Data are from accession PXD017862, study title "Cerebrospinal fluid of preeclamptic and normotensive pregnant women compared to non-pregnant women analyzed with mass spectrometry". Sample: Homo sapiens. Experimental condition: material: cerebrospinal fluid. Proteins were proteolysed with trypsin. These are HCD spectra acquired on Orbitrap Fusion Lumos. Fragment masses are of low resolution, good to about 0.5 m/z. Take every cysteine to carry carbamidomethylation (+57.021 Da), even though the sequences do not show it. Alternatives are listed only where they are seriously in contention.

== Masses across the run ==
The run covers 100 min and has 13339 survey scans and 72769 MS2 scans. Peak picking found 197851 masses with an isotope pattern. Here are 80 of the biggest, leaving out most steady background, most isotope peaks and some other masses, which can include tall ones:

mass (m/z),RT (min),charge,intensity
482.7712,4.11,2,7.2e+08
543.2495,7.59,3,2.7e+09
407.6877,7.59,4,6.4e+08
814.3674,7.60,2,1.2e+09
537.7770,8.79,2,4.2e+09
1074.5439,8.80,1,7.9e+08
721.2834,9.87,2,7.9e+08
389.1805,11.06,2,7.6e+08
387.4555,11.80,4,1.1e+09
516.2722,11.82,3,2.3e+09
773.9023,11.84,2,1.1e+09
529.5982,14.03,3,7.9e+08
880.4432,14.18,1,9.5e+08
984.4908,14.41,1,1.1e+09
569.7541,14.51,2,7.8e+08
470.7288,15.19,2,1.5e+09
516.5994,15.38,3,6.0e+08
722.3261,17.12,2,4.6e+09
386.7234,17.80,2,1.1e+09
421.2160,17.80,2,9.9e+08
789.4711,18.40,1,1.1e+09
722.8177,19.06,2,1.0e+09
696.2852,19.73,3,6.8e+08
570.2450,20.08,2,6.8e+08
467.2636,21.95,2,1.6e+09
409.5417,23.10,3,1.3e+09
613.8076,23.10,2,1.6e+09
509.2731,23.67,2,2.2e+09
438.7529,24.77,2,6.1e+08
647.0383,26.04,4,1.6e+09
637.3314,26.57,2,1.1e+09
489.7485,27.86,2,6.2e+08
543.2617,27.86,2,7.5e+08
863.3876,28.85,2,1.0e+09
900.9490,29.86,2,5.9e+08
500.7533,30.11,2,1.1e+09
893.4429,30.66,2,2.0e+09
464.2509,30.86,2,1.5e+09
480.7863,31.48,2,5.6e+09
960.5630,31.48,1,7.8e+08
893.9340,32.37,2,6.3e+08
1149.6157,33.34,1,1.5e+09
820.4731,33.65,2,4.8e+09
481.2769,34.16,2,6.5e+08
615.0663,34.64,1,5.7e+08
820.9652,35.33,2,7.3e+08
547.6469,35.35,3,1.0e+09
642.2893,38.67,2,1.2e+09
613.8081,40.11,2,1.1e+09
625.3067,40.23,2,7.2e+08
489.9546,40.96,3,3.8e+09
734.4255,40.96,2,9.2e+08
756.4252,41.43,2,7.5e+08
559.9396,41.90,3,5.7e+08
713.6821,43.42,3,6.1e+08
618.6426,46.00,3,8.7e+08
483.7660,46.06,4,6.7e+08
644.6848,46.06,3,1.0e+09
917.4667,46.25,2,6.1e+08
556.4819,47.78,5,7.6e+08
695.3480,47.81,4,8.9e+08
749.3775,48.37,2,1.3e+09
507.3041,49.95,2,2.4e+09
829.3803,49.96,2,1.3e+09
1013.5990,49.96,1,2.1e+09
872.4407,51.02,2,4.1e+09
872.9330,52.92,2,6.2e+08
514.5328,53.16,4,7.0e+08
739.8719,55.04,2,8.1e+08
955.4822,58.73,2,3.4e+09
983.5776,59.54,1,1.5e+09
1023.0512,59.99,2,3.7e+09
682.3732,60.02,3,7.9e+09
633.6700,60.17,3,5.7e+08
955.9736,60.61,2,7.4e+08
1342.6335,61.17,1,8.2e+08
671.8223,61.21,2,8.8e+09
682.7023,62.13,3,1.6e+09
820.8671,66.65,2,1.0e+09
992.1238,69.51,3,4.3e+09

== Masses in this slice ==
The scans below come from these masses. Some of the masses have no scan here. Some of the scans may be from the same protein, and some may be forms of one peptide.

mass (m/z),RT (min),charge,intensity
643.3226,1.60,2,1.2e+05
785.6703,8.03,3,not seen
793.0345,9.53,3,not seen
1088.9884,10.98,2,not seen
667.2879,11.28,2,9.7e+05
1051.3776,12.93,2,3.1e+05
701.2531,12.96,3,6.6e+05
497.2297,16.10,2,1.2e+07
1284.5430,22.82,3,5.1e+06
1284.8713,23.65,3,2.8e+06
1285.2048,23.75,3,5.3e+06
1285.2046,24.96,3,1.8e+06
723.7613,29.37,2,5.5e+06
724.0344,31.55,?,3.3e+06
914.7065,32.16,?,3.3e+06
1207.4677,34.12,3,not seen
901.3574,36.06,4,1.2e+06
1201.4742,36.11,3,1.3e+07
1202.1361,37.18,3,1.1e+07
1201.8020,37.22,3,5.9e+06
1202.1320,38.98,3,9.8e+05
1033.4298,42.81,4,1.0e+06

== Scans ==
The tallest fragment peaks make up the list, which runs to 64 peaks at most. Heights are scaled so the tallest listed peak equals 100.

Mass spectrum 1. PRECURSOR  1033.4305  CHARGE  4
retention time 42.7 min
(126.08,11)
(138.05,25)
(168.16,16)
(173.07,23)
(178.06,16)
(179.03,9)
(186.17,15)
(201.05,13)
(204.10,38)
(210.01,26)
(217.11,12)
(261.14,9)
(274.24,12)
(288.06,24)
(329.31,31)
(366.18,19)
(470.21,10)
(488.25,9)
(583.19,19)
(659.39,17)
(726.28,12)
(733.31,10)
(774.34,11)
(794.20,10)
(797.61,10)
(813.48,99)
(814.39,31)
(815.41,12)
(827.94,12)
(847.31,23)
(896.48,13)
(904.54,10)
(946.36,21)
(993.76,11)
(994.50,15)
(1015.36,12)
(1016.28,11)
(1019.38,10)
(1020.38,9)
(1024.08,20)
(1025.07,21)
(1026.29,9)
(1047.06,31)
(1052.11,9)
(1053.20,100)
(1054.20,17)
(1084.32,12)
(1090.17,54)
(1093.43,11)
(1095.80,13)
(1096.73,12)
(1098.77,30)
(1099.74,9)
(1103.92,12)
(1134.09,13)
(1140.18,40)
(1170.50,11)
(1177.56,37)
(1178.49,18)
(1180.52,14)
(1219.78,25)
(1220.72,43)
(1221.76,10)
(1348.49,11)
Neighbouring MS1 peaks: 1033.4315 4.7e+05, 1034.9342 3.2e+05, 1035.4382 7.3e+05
Rank 1: TVSEALLMEPTDDGN[+0.9840]TTPRNHGVDDDGDDDGDDGGTDGPR isolated at M+1
Chance of being right: 0.65
Other possibilities: TVSEALLMEPTDDGNTTPRN[+0.9840]HGVDDDGDDDGDDGGTDGPR isolated at M+1 [0.25]
From: SPARC-like protein 1 (SPARCL1, Q14515)
Fragment assignments for the leading candidate: 173.07 = a2, 201.05 = b2, 288.06 = b3, 329.31 = y3, 470.21 = b5-H2O, 488.25 = b5, 659.39 = y7, 774.34 = y8, 946.36 = y10, 993.76 = y20 2+, 1024.08 = b29 3+, 1053.20 = y31 3+, 1177.56 = y23 2+, 1348.49 = y14

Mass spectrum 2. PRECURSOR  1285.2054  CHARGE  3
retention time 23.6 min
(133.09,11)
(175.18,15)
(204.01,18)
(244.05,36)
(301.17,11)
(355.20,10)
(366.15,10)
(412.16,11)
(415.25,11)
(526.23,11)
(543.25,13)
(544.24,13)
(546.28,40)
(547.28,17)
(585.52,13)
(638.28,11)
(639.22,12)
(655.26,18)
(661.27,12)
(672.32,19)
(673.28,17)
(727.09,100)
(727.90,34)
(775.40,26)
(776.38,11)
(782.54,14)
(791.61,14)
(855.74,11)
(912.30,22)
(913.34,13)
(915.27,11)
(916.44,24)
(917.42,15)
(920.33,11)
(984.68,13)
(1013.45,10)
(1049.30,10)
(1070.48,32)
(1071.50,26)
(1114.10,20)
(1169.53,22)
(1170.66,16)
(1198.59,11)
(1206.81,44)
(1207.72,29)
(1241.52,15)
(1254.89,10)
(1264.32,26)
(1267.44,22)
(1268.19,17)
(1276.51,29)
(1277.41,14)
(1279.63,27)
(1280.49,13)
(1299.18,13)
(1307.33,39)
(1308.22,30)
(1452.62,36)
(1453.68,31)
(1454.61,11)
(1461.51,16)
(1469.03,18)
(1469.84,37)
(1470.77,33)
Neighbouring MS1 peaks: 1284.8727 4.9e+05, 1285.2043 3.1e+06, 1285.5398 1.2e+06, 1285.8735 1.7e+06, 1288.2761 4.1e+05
Rank 1: DQGNQEQDPNISNGEEEEEKEPGEVGTHN[+0.9840]DNQER isolated at M+1
Chance of being right: 0.75
Other possibilities: anything else [0.25]
From: SPARC-like protein 1 (SPARCL1, Q14515), if the peptide is right
Fragment assignments: 175.18 = y1, 244.05 = b2, 301.17 = b3, 415.25 = b4 or y3-NH3, 526.23 = b5-NH3, 543.25 = b5, 546.28 = y4, 547.28 = y4 13C, 655.26 = b6-NH3, 661.27 = y5, 672.32 = b6, 776.38 = y6, 915.27 = b8, 1071.50 = y9, 1114.10 = y19 2+, 1169.53 = y20-H2O 2+, 1206.81 = y21 2+, 1264.32 = y22 2+, 1307.33 = y23 2+, 1453.68 = y13, 1454.61 = y13 13C, 1469.84 = y26 2+

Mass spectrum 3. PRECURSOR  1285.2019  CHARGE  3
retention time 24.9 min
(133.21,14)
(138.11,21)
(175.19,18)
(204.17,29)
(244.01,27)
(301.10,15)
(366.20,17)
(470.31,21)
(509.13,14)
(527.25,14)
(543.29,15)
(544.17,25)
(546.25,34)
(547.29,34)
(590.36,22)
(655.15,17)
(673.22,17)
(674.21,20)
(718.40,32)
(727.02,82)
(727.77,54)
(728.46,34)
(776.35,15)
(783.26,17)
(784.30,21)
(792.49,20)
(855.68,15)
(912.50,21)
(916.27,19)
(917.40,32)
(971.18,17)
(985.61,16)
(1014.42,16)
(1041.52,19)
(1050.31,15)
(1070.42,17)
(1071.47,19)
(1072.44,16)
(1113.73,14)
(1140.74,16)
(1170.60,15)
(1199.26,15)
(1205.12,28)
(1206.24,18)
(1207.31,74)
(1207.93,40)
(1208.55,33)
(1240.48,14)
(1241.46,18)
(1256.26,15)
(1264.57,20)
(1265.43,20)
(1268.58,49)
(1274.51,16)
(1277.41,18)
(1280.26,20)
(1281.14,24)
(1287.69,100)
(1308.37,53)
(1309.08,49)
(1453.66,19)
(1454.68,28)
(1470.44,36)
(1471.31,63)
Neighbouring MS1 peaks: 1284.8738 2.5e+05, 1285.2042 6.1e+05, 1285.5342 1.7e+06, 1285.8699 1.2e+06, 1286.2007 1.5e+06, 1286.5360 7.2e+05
Rank 1: DQGNQ[+0.9840]EQDPNISNGEEEEEKEPGEVGTHNDNQ[+0.9840]ER
Chance of being right: 0.30
Other possibilities: DQGNQ[+0.9840]EQDPNISNGEEEEEKEPGEVGTHN[+0.9840]DNQER [0.15]; DQGNQ[+0.9840]EQDPNISNGEEEEEKEPGEVGTHNDN[+0.9840]QER [0.15]; DQGN[+0.9840]QEQDPNISNGEEEEEKEPGEVGTHNDNQ[+0.9840]ER [0.10]; anything else [0.30]
These differ only in where the modification sits.
From: SPARC-like protein 1 (SPARCL1, Q14515), if the peptide is right
Fragment assignments for the leading candidate: 175.19 = y1, 244.01 = b2, 301.10 = b3, 544.17 = b5, 547.29 = y4, 655.15 = b6-H2O, 673.22 = b6, 727.77 = y13 2+, 776.35 = y6, 783.26 = b7-H2O, 784.30 = b7-NH3, 916.27 = b8, 1014.42 = y8, 1071.47 = y9, 1170.60 = y10, 1207.31 = y21 2+, 1240.48 = b11, 1453.66 = y13, 1471.31 = b27 2+

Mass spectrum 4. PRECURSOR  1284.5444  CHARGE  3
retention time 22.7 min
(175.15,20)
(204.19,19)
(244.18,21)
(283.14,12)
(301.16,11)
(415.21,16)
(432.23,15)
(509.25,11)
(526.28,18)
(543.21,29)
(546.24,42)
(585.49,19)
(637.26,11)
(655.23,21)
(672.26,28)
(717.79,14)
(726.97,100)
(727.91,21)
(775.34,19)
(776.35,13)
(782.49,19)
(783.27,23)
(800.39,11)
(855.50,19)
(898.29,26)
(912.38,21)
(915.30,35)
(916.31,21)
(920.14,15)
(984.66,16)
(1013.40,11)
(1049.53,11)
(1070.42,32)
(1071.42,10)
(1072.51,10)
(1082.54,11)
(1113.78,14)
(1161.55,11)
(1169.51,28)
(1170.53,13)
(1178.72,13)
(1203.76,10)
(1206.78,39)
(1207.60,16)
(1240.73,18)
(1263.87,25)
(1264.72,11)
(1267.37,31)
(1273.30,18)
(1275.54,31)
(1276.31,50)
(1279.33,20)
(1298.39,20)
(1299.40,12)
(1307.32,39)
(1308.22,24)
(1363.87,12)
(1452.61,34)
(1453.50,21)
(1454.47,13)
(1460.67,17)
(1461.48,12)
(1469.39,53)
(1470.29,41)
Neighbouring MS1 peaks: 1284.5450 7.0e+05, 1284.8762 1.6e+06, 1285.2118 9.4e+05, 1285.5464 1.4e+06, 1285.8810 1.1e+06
Rank 1: DQGNQEQDPNISNGEEEEEKEPGEVGTHNDNQER
Chance of being right: 0.99
From: SPARC-like protein 1 (SPARCL1, Q14515)
Fragment assignments: 175.15 = y1, 244.18 = b2, 283.14 = b3-H2O, 301.16 = b3, 415.21 = b4 or y3-NH3, 432.23 = y3, 543.21 = b5, 546.24 = y4, 585.49 = y10 2+, 655.23 = b6-NH3, 672.26 = b6, 726.97 = y13 2+, 775.34 = y6, 783.27 = b7-NH3, 800.39 = b7, 855.50 = y15 2+, 898.29 = b8-NH3, 912.38 = y7, 915.30 = b8, 916.31 = b8 13C, 920.14 = y16 2+, 984.66 = y17 2+, 1013.40 = y8, 1070.42 = y9, 1071.42 = y9 13C, 1113.78 = y19 2+, 1169.51 = y10, 1170.53 = y10 13C, 1203.76 = y32 3+, 1206.78 = y21 2+, 1263.87 = y22 2+, 1307.32 = y23 2+, 1363.87 = y24 2+, 1452.61 = y13, 1453.50 = y13 13C, 1469.39 = y26 2+

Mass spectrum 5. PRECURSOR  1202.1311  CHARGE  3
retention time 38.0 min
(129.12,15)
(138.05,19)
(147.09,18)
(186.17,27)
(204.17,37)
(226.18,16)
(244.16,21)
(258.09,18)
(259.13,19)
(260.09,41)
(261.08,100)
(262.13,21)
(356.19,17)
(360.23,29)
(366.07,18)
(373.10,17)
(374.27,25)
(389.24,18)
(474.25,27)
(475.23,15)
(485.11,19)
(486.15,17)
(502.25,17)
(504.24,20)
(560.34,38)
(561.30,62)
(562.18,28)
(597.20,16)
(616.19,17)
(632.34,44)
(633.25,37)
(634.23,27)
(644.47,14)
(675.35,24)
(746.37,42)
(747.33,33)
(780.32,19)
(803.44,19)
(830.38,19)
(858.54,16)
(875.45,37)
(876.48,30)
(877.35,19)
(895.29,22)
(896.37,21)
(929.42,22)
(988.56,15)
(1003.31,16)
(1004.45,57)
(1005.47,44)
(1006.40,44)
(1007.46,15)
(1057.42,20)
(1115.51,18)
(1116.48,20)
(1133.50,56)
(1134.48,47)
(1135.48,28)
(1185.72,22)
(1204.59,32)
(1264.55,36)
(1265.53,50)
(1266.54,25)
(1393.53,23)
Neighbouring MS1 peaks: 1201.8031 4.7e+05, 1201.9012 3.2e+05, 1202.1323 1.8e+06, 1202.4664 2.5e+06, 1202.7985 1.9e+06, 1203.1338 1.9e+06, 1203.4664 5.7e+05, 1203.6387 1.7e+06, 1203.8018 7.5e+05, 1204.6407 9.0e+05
Rank 1: MQEDEFDQGN[+0.9840]QEQEDNSNAEMEEENASNVNK isolated at M+1
Chance of being right: 0.10
Other possibilities: MQEDEFDQGNQ[+0.9840]EQ[+0.9840]EDNSNAEMEEENASNVNK [0.05]; MQEDEFDQ[+0.9840]GNQEQ[+0.9840]EDNSNAEMEEENASNVNK [0.05]; MQEDEFDQGNQEQ[+0.9840]EDN[+0.9840]SNAEMEEENASNVNK [0.05]; anything else [0.75]
From: SPARC-like protein 1 (SPARCL1, Q14515), if the peptide is right
Fragment assignments for the leading candidate: 129.12 = y1-H2O, 147.09 = y1, 244.16 = y2-NH3, 260.09 = b2, 261.08 = y2, 360.23 = y3, 389.24 = b3, 474.25 = y4, 504.24 = b4, 561.30 = y5, 562.18 = y5 13C, 616.19 = b5-NH3, 632.34 = y6, 746.37 = y7, 780.32 = b6, 875.45 = y8, 895.29 = b7, 1004.45 = y9, 1005.47 = y9 13C, 1115.51 = y10-H2O, 1116.48 = y10-NH3, 1133.50 = y10, 1134.48 = y10 13C, 1264.55 = y11, 1393.53 = y12

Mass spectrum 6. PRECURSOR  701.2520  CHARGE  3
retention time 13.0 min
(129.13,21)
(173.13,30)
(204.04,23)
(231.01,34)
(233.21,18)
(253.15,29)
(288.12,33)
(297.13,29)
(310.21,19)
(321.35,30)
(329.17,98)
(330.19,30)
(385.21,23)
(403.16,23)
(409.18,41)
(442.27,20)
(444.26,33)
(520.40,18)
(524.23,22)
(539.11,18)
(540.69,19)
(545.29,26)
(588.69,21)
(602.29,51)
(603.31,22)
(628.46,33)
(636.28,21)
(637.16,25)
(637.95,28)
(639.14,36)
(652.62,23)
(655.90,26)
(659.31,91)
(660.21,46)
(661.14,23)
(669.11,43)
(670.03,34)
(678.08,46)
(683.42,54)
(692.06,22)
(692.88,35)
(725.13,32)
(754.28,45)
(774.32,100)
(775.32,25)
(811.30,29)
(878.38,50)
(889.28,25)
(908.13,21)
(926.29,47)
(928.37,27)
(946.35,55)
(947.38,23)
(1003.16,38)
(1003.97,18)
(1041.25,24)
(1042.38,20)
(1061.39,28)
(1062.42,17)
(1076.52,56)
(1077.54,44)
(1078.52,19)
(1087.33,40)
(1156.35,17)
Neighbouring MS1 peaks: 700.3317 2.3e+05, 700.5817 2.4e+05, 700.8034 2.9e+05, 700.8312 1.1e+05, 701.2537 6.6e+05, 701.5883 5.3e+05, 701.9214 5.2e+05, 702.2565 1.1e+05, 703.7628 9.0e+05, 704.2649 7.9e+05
Rank 1: N[+0.9840]HGVDDDGDDDGDDGGTDGPR
Chance of being right: 0.95
From: SPARC-like protein 1 (SPARCL1, Q14515)
Fragment assignments: 253.15 = b2, 310.21 = b3, 329.17 = y3, 409.18 = b4, 444.26 = y4, 524.23 = b5, 545.29 = y5, 588.69 = y12 2+, 602.29 = y6, 603.31 = y6 13C, 639.14 = b6, 655.90 = b13-H2O 2+, 659.31 = y7, 660.21 = y7 13C, 754.28 = b7, 774.32 = y8, 775.32 = y8 13C, 811.30 = b8, 878.38 = b18-H2O 2+, 889.28 = y9, 926.29 = b9, 928.37 = y10-H2O, 946.35 = y10, 947.38 = y10 13C, 1041.25 = b10, 1042.38 = b10 13C, 1061.39 = y11, 1062.42 = y11 13C, 1156.35 = b11

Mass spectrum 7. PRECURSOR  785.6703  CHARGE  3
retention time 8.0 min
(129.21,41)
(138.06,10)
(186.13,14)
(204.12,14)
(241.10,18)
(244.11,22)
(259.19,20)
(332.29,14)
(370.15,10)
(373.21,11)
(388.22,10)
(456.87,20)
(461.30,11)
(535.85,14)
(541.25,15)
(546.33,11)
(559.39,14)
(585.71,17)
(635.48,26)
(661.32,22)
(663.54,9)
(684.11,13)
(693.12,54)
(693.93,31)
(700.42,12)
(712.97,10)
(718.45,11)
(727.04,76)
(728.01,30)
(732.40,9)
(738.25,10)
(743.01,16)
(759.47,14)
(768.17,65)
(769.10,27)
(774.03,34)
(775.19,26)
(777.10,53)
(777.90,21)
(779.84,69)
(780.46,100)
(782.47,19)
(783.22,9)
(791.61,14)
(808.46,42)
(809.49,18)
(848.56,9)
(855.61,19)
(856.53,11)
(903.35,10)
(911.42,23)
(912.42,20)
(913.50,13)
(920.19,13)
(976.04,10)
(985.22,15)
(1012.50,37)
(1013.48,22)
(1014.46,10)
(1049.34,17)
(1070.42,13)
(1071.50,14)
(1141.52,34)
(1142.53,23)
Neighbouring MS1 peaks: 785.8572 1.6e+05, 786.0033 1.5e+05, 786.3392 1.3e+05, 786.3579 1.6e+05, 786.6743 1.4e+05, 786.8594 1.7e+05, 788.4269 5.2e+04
Compared with scan 4, this peptide measures about 1496.62 Da lighter. Shared peaks include scan 4's y4, y7, y8, y9, y13 2+, y15 2+ and y16 2+.
Rank 1: EEEEEKEPGEVGTHNDNQER
Chance of being right: 0.99
From: SPARC-like protein 1 (SPARCL1, Q14515)
Fragment assignments: 241.10 = b2-H2O, 259.19 = b2, 370.15 = b3-H2O, 456.87 = y7 2+, 535.85 = y9 2+, 546.33 = y4, 661.32 = y5, 727.04 = y13 2+, 743.01 = y19 3+, 779.84 = prec-H2O 3+, 791.61 = y14 2+, 855.61 = y15 2+, 903.35 = b7, 912.42 = y7, 913.50 = y7 13C, 920.19 = y16 2+, 1013.48 = y8, 1014.46 = y8 13C, 1070.42 = y9

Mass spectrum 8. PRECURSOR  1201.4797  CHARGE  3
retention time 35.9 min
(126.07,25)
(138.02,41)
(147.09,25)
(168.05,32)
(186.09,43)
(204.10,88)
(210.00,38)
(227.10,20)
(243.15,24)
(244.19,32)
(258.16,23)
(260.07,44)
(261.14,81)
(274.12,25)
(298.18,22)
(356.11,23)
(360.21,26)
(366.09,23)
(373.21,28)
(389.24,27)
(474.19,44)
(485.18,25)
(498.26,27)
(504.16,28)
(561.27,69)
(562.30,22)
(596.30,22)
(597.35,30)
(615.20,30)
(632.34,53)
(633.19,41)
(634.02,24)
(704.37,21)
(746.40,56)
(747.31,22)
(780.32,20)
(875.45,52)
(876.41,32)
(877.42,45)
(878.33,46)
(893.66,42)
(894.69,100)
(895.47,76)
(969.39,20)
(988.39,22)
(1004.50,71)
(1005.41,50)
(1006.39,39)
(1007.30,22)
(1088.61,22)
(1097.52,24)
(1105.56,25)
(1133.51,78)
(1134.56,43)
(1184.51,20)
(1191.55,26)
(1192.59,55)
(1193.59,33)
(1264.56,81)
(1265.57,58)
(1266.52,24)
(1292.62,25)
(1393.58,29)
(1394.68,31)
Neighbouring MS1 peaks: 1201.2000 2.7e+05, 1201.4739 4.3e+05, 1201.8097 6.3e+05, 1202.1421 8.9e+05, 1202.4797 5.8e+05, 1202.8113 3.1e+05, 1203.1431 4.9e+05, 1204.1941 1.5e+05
Rank 1: MQEDEFDQGNQEQEDNSNAEMEEENASNVNK
Chance of being right: 0.90
From: SPARC-like protein 1 (SPARCL1, Q14515)
Fragment assignments: 147.09 = y1, 243.15 = y2-H2O or b2-NH3, 260.07 = b2, 261.14 = y2, 360.21 = y3, 389.24 = b3, 474.19 = y4, 504.16 = b4, 561.27 = y5, 562.30 = y5 13C, 615.20 = b5-H2O, 632.34 = y6, 746.40 = y7, 747.31 = y7 13C, 780.32 = b6, 875.45 = y8, 876.41 = y8 13C, 878.33 = b7-NH3, 969.39 = b16 2+, 1004.50 = y9, 1005.41 = y9 13C, 1105.56 = b19 2+, 1133.51 = y10, 1134.56 = y10 13C, 1264.56 = y11, 1265.57 = y11 13C, 1393.58 = y12, 1394.68 = y12 13C

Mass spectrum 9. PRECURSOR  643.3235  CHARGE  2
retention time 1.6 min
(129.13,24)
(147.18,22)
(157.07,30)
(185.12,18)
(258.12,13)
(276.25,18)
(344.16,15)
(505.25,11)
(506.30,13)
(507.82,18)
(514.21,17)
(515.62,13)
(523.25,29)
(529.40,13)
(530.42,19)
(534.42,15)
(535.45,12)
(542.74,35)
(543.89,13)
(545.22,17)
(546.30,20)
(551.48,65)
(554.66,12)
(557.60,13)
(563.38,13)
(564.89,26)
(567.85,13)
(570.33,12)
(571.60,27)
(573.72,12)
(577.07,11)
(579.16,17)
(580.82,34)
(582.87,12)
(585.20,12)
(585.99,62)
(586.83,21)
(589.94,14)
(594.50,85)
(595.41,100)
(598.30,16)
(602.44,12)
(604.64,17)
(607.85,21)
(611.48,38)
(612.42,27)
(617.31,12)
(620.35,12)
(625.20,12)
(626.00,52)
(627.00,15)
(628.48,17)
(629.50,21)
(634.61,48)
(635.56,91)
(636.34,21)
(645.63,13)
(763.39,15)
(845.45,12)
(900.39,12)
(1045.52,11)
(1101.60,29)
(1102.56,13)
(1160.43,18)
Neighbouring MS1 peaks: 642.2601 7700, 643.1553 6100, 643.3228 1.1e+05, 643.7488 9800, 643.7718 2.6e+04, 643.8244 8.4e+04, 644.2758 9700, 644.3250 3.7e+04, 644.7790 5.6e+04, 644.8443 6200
Rank 1: AISNHKETEEK
Chance of being right: 0.99
From: SPARC-like protein 1 (SPARCL1, Q14515)
Fragment assignments: 129.13 = y1-H2O, 147.18 = y1, 185.12 = b2, 276.25 = y2, 505.25 = b5-H2O, 506.30 = y4, 507.82 = y8 2+, 523.25 = b5, 551.48 = y9 2+, 607.85 = y10 2+, 617.31 = y5-H2O, 634.61 = prec-H2O 2+, 635.56 = y5, 763.39 = y6, 900.39 = y7, 1101.60 = y9, 1102.56 = y9 13C

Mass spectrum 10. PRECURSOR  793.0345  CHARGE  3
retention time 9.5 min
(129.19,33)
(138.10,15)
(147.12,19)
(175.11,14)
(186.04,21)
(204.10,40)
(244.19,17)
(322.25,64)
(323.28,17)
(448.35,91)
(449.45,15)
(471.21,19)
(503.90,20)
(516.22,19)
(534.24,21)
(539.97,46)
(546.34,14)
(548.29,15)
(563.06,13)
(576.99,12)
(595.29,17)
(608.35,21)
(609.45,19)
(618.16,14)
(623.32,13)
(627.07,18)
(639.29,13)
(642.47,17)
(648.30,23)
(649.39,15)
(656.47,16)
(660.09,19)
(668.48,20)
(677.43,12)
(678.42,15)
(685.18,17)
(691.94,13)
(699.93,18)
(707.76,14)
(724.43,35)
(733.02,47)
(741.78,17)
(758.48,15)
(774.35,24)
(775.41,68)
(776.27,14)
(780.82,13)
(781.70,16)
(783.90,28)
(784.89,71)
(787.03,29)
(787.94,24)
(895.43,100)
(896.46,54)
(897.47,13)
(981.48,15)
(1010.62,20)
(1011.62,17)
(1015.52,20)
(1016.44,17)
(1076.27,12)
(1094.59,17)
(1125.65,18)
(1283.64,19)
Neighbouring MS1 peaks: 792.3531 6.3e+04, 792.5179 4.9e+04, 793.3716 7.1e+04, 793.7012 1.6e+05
Rank 1: EKVHENEN[+0.9840]IGTTEPGEHQEAK
Chance of being right: 0.50
Other possibilities: EKVHEN[+0.9840]ENIGTTEPGEHQEAK [0.45]
These differ only in where the modification sits.
From: SPARC-like protein 1 (SPARCL1, Q14515)
Fragment assignments for the leading candidate: 129.19 = y1-H2O, 147.12 = y1, 448.35 = y8 2+, 595.29 = y5-NH3 or a5, 623.32 = b5, 627.07 = b11 2+, 642.47 = y12 2+, 668.48 = b12-H2O 2+ or y18-H2O 3+, 677.43 = b12 2+, 733.02 = b13-H2O 2+, 741.78 = b13 2+, 895.43 = y8, 896.46 = y8 13C, 981.48 = b8, 1094.59 = b9, 1125.65 = y10, 1283.64 = y12

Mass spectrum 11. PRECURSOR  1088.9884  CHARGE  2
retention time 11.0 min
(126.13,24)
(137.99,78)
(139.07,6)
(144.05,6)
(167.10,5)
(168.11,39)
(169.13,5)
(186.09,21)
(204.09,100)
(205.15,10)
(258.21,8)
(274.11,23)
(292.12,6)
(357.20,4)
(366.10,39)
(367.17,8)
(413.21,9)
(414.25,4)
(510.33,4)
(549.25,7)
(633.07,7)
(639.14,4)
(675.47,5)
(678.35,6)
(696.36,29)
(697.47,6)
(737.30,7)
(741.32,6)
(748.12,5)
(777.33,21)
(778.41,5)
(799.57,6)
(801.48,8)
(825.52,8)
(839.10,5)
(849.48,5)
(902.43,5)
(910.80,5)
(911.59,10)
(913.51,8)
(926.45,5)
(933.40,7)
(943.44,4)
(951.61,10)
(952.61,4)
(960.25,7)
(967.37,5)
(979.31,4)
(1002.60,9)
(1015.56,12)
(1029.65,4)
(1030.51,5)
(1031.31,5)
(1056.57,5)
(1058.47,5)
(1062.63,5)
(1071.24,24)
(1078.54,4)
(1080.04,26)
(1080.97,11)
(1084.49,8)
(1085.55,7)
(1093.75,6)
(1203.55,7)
Rank 1: EKVHENENIGTTEPGEHQE
Chance of being right: 0.99
From: SPARC-like protein 1 (SPARCL1, Q14515)
Fragment assignments: 357.20 = b3, 413.21 = y3, 678.35 = y6-H2O, 696.36 = y6, 697.47 = y6 13C, 737.30 = b6, 825.52 = y7, 849.48 = b7-NH3, 926.45 = y8, 951.61 = b17 2+ or y17-H2O 2+, 1015.56 = b18 2+ or y18-H2O 2+, 1080.04 = prec-H2O 2+, 1084.49 = y10

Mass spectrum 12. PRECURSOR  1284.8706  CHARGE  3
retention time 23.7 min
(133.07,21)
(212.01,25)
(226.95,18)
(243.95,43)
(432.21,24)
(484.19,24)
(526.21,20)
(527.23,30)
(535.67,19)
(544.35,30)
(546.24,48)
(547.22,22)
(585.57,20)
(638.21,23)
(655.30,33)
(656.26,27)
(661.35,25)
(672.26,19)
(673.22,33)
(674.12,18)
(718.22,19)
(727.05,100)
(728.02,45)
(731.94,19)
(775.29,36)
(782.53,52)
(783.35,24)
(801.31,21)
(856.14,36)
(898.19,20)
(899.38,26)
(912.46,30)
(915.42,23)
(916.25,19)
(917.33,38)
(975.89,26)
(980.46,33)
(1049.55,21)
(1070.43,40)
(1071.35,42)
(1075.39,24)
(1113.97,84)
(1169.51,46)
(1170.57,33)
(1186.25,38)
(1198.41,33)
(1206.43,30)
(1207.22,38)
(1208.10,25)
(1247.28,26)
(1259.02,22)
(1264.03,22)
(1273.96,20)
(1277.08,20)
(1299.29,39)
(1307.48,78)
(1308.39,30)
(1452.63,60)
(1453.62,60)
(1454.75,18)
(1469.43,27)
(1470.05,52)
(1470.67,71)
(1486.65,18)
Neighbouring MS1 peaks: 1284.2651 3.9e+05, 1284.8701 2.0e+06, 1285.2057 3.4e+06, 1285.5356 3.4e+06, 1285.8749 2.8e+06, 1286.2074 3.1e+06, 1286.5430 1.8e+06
Relative to scan 4, this peptide measures about 0.98 Da heavier. Recurring here: scan 4's y10, y13, y13 2+, y19 2+, y21 2+, y22 2+, y23 2+ and y26 2+.
Rank 1: DQGNQ[+0.9840]EQDPNISNGEEEEEKEPGEVGTHNDNQER
Chance of being right: 0.50
Other possibilities: DQGN[+0.9840]QEQDPNISNGEEEEEKEPGEVGTHNDNQER [0.40]; DQ[+0.9840]GNQEQDPNISNGEEEEEKEPGEVGTHNDNQER [0.05]
These differ only in where the modification sits.
From: SPARC-like protein 1 (SPARCL1, Q14515)
Fragment assignments for the leading candidate: 226.95 = b2-NH3, 243.95 = b2, 432.21 = y3, 526.21 = b5-H2O, 535.67 = y9 2+, 546.24 = y4, 547.22 = y4 13C, 661.35 = y5, 673.22 = b6, 674.12 = b6 13C, 727.05 = y13 2+, 775.29 = y6, 801.31 = b7, 898.19 = b8-H2O, 899.38 = b8-NH3, 912.46 = y7, 975.89 = y17-NH3 2+ or y17-H2O 2+, 1070.43 = y9, 1113.97 = y19 2+, 1169.51 = y10, 1170.57 = y10 13C, 1206.43 = y21 2+, 1264.03 = y22 2+, 1307.48 = y23 2+, 1452.63 = y13, 1453.62 = y13 13C, 1469.43 = y26 2+

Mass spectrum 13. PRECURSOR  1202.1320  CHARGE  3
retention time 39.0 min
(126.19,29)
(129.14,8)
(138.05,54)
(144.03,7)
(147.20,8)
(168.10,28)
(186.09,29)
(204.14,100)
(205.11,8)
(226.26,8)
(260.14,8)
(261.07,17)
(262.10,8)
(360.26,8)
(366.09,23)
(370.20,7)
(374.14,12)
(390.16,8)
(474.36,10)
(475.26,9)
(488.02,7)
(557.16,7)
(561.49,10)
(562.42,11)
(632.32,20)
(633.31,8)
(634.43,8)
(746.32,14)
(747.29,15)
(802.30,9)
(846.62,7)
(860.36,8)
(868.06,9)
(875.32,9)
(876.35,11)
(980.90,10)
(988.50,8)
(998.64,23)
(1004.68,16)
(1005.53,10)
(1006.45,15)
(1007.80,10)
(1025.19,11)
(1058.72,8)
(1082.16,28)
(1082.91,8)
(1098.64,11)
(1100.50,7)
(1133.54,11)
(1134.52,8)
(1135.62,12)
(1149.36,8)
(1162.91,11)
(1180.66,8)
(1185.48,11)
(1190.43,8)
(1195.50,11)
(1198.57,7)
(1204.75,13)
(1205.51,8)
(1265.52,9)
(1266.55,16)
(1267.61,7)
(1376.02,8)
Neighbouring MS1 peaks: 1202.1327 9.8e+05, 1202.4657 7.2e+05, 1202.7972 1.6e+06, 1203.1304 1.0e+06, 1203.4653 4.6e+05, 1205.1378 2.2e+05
Rank 1: MQ[+0.9840]EDEFDQGNQEQEDNSNAEMEEEN[+0.9840]ASNVNK
Chance of being right: 0.15
Other possibilities: MQEDEFDQ[+0.9840]GNQEQEDNSNAEMEEEN[+0.9840]ASNVNK [0.10]; MQEDEFDQGN[+0.9840]QEQEDNSNAEMEEEN[+0.9840]ASNVNK [0.10]; MQ[+0.9840]EDEFDQGNQEQEDNSNAEMEEENASNVN[+0.9840]K [0.10]; anything else [0.55]
These differ only in where the modification sits.
From: SPARC-like protein 1 (SPARCL1, Q14515), if the peptide is right
Fragment assignments for the leading candidate: 129.14 = y1-H2O, 147.20 = y1, 261.07 = y2 or b2, 360.26 = y3, 374.14 = y7 2+, 390.16 = b3, 474.36 = y4, 488.02 = b4-NH3, 561.49 = y5, 632.32 = y6, 633.31 = y6 13C, 747.29 = y7, 876.35 = y8, 988.50 = y9-NH3, 1006.45 = b8-H2O, 1195.50 = b10, 1265.52 = y11

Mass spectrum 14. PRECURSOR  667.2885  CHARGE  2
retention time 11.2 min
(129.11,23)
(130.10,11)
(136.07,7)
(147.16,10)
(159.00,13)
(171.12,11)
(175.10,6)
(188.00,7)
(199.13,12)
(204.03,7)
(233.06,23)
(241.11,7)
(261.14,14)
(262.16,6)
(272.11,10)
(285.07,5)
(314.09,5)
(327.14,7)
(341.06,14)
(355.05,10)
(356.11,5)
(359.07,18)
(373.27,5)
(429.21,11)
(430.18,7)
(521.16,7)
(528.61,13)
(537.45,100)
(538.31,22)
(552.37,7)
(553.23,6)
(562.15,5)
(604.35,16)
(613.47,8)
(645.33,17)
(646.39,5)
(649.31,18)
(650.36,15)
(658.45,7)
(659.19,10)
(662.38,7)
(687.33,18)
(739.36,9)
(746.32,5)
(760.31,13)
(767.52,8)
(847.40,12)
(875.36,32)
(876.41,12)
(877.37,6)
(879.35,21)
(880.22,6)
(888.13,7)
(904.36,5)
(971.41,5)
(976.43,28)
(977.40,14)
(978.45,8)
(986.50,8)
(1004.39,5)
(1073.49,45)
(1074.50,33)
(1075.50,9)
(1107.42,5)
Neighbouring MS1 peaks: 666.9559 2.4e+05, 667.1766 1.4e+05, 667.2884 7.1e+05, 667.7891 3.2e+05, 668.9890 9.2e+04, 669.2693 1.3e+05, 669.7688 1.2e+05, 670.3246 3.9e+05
Rank 1: MEPTDDGNTTPR
Chance of being right: 0.99
From: SPARC-like protein 1 (SPARCL1, Q14515)
Fragment assignments: 175.10 = y1, 233.06 = a2, 261.14 = b2, 272.11 = y2, 341.06 = b3-NH3, 373.27 = y3, 429.21 = y8-H2O 2+, 537.45 = y10 2+, 645.33 = y6, 646.39 = y6 13C, 658.45 = prec-H2O 2+, 746.32 = b7, 760.31 = y7, 875.36 = y8, 876.41 = y8 13C, 976.43 = y9, 977.40 = y9 13C, 1073.49 = y10, 1074.50 = y10 13C

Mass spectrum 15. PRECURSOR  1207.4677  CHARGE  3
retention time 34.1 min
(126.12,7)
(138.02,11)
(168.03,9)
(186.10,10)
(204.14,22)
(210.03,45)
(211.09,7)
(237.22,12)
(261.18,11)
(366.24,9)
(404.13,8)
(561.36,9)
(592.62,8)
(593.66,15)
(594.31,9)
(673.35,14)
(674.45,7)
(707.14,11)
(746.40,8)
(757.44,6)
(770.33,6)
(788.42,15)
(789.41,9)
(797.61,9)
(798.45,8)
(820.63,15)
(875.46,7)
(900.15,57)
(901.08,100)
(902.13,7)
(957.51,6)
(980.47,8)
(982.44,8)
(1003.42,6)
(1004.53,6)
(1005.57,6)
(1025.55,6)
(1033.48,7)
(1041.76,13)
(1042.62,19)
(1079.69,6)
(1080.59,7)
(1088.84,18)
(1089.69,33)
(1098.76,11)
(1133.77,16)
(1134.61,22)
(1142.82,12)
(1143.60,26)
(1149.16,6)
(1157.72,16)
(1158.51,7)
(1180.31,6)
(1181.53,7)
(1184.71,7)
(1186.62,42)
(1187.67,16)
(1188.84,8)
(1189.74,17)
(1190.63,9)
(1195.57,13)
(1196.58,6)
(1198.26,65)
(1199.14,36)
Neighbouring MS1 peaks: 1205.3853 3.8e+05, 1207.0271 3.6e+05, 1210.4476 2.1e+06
Rank 1: M[+15.9949]QEDEFDQGNQEQEDN[+0.9840]SNAEMEEENASNVNK isolated at M+1
Chance of being right: 0.45
Other possibilities: M[+15.9949]QEDEFDQGNQEQ[+0.9840]EDNSNAEMEEENASNVNK isolated at M+1 [0.10]; anything else [0.45]
From: SPARC-like protein 1 (SPARCL1, Q14515), if the peptide is right
Fragment assignments for the leading candidate: 261.18 = y2, 561.36 = y5, 746.40 = y7, 875.46 = y8, 1004.53 = y9

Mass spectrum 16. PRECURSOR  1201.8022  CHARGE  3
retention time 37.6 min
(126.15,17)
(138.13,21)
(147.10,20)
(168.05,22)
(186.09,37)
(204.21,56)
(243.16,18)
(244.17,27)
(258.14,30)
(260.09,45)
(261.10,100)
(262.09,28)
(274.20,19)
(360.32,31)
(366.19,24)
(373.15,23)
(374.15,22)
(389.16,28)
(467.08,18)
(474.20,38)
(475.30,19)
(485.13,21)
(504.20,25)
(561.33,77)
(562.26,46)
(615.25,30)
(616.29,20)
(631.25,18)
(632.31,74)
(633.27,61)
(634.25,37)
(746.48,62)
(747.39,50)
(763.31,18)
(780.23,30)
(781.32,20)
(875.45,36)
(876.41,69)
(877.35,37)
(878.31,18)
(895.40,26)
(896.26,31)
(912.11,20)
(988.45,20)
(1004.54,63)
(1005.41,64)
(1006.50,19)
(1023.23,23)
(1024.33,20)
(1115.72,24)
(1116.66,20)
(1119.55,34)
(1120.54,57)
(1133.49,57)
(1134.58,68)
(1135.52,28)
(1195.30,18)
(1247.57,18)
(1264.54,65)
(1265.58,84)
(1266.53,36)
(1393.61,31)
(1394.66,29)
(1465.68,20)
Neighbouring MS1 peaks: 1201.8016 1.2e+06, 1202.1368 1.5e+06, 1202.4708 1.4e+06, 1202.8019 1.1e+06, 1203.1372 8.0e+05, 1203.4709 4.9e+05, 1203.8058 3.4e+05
Rank 1: MQEDEFDQGNQEQEDNSNAEMEEEN[+0.9840]ASNVNK
Chance of being right: 0.25
Other possibilities: MQEDEFDQ[+0.9840]GNQEQEDNSNAEMEEENASNVNK [0.20]; MQEDEFDQGN[+0.9840]QEQEDNSNAEMEEENASNVNK [0.15]; MQEDEFDQGNQEQ[+0.9840]EDNSNAEMEEENASNVNK [0.05]; anything else [0.35]
These differ only in where the modification sits.
From: SPARC-like protein 1 (SPARCL1, Q14515), if the peptide is right
Fragment assignments for the leading candidate: 147.10 = y1, 243.16 = y2-H2O or b2-NH3, 244.17 = y2-NH3, 260.09 = b2, 261.10 = y2, 360.32 = y3, 389.16 = b3, 474.20 = y4, 504.20 = b4, 561.33 = y5, 615.25 = b5-H2O, 632.31 = y6, 747.39 = y7, 763.31 = b6-NH3, 780.23 = b6, 876.41 = y8, 877.35 = y8 13C, 895.40 = b7, 988.45 = y9-NH3, 1005.41 = y9, 1006.50 = y9 13C, 1134.58 = y10, 1135.52 = y10 13C, 1247.57 = y11-H2O, 1265.58 = y11, 1266.53 = y11 13C, 1465.68 = y13

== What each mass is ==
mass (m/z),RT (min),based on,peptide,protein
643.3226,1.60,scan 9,AISNHKETEEK,SPARCL1
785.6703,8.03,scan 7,EEEEEKEPGEVGTHNDNQER,SPARCL1
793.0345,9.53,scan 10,EKVHENEN[+0.9840]IGTTEPGEHQEAK (site uncertain),SPARCL1
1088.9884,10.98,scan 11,EKVHENENIGTTEPGEHQE,SPARCL1
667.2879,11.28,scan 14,MEPTDDGNTTPR,SPARCL1
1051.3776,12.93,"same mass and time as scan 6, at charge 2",N[+0.9840]HGVDDDGDDDGDDGGTDGPR,SPARCL1
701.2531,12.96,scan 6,N[+0.9840]HGVDDDGDDDGDDGGTDGPR,SPARCL1
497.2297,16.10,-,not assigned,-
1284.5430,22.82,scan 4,DQGNQEQDPNISNGEEEEEKEPGEVGTHNDNQER,SPARCL1
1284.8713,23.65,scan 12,DQGNQ[+0.9840]EQDPNISNGEEEEEKEPGEVGTHNDNQER (site uncertain),SPARCL1
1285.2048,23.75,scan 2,DQGNQEQDPNISNGEEEEEKEPGEVGTHN[+0.9840]DNQER isolated at M+1 (uncertain),"SPARCL1, if the peptide is right"
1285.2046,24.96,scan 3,DQGNQ[+0.9840]EQDPNISNGEEEEEKEPGEVGTHNDNQ[+0.9840]ER (only a guess),"SPARCL1, if the peptide is right"
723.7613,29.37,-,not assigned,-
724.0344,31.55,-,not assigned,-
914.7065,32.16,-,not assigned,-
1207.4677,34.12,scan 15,M[+15.9949]QEDEFDQGNQEQEDN[+0.9840]SNAEMEEENASNVNK isolated at M+1 (only a guess),"SPARCL1, if the peptide is right"
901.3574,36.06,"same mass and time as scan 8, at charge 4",MQEDEFDQGNQEQEDNSNAEMEEENASNVNK,SPARCL1
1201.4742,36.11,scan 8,MQEDEFDQGNQEQEDNSNAEMEEENASNVNK,SPARCL1
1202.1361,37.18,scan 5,MQEDEFDQGN[+0.9840]QEQEDNSNAEMEEENASNVNK isolated at M+1 (only a guess),"SPARCL1, if the peptide is right"
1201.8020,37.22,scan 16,MQEDEFDQGNQEQEDNSNAEMEEEN[+0.9840]ASNVNK (only a guess),"SPARCL1, if the peptide is right"
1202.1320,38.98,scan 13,MQ[+0.9840]EDEFDQGNQEQEDNSNAEMEEEN[+0.9840]ASNVNK (only a guess),"SPARCL1, if the peptide is right"
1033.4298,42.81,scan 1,TVSEALLMEPTDDGN[+0.9840]TTPRNHGVDDDGDDDGDDGGTDGPR isolated at M+1 (uncertain),SPARCL1

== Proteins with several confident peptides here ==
- Scans 1, 4, 6, 7, 8, 9, 10, 11, 12 and 14: 9 peptides of SPARC-like protein 1 (SPARCL1, Q14515). These scans cover residues 187-220, 256-286, 304-354 and 388-408 of its 664 residues. Scans 2, 3, 5, 13, 15 and 16 may belong here too.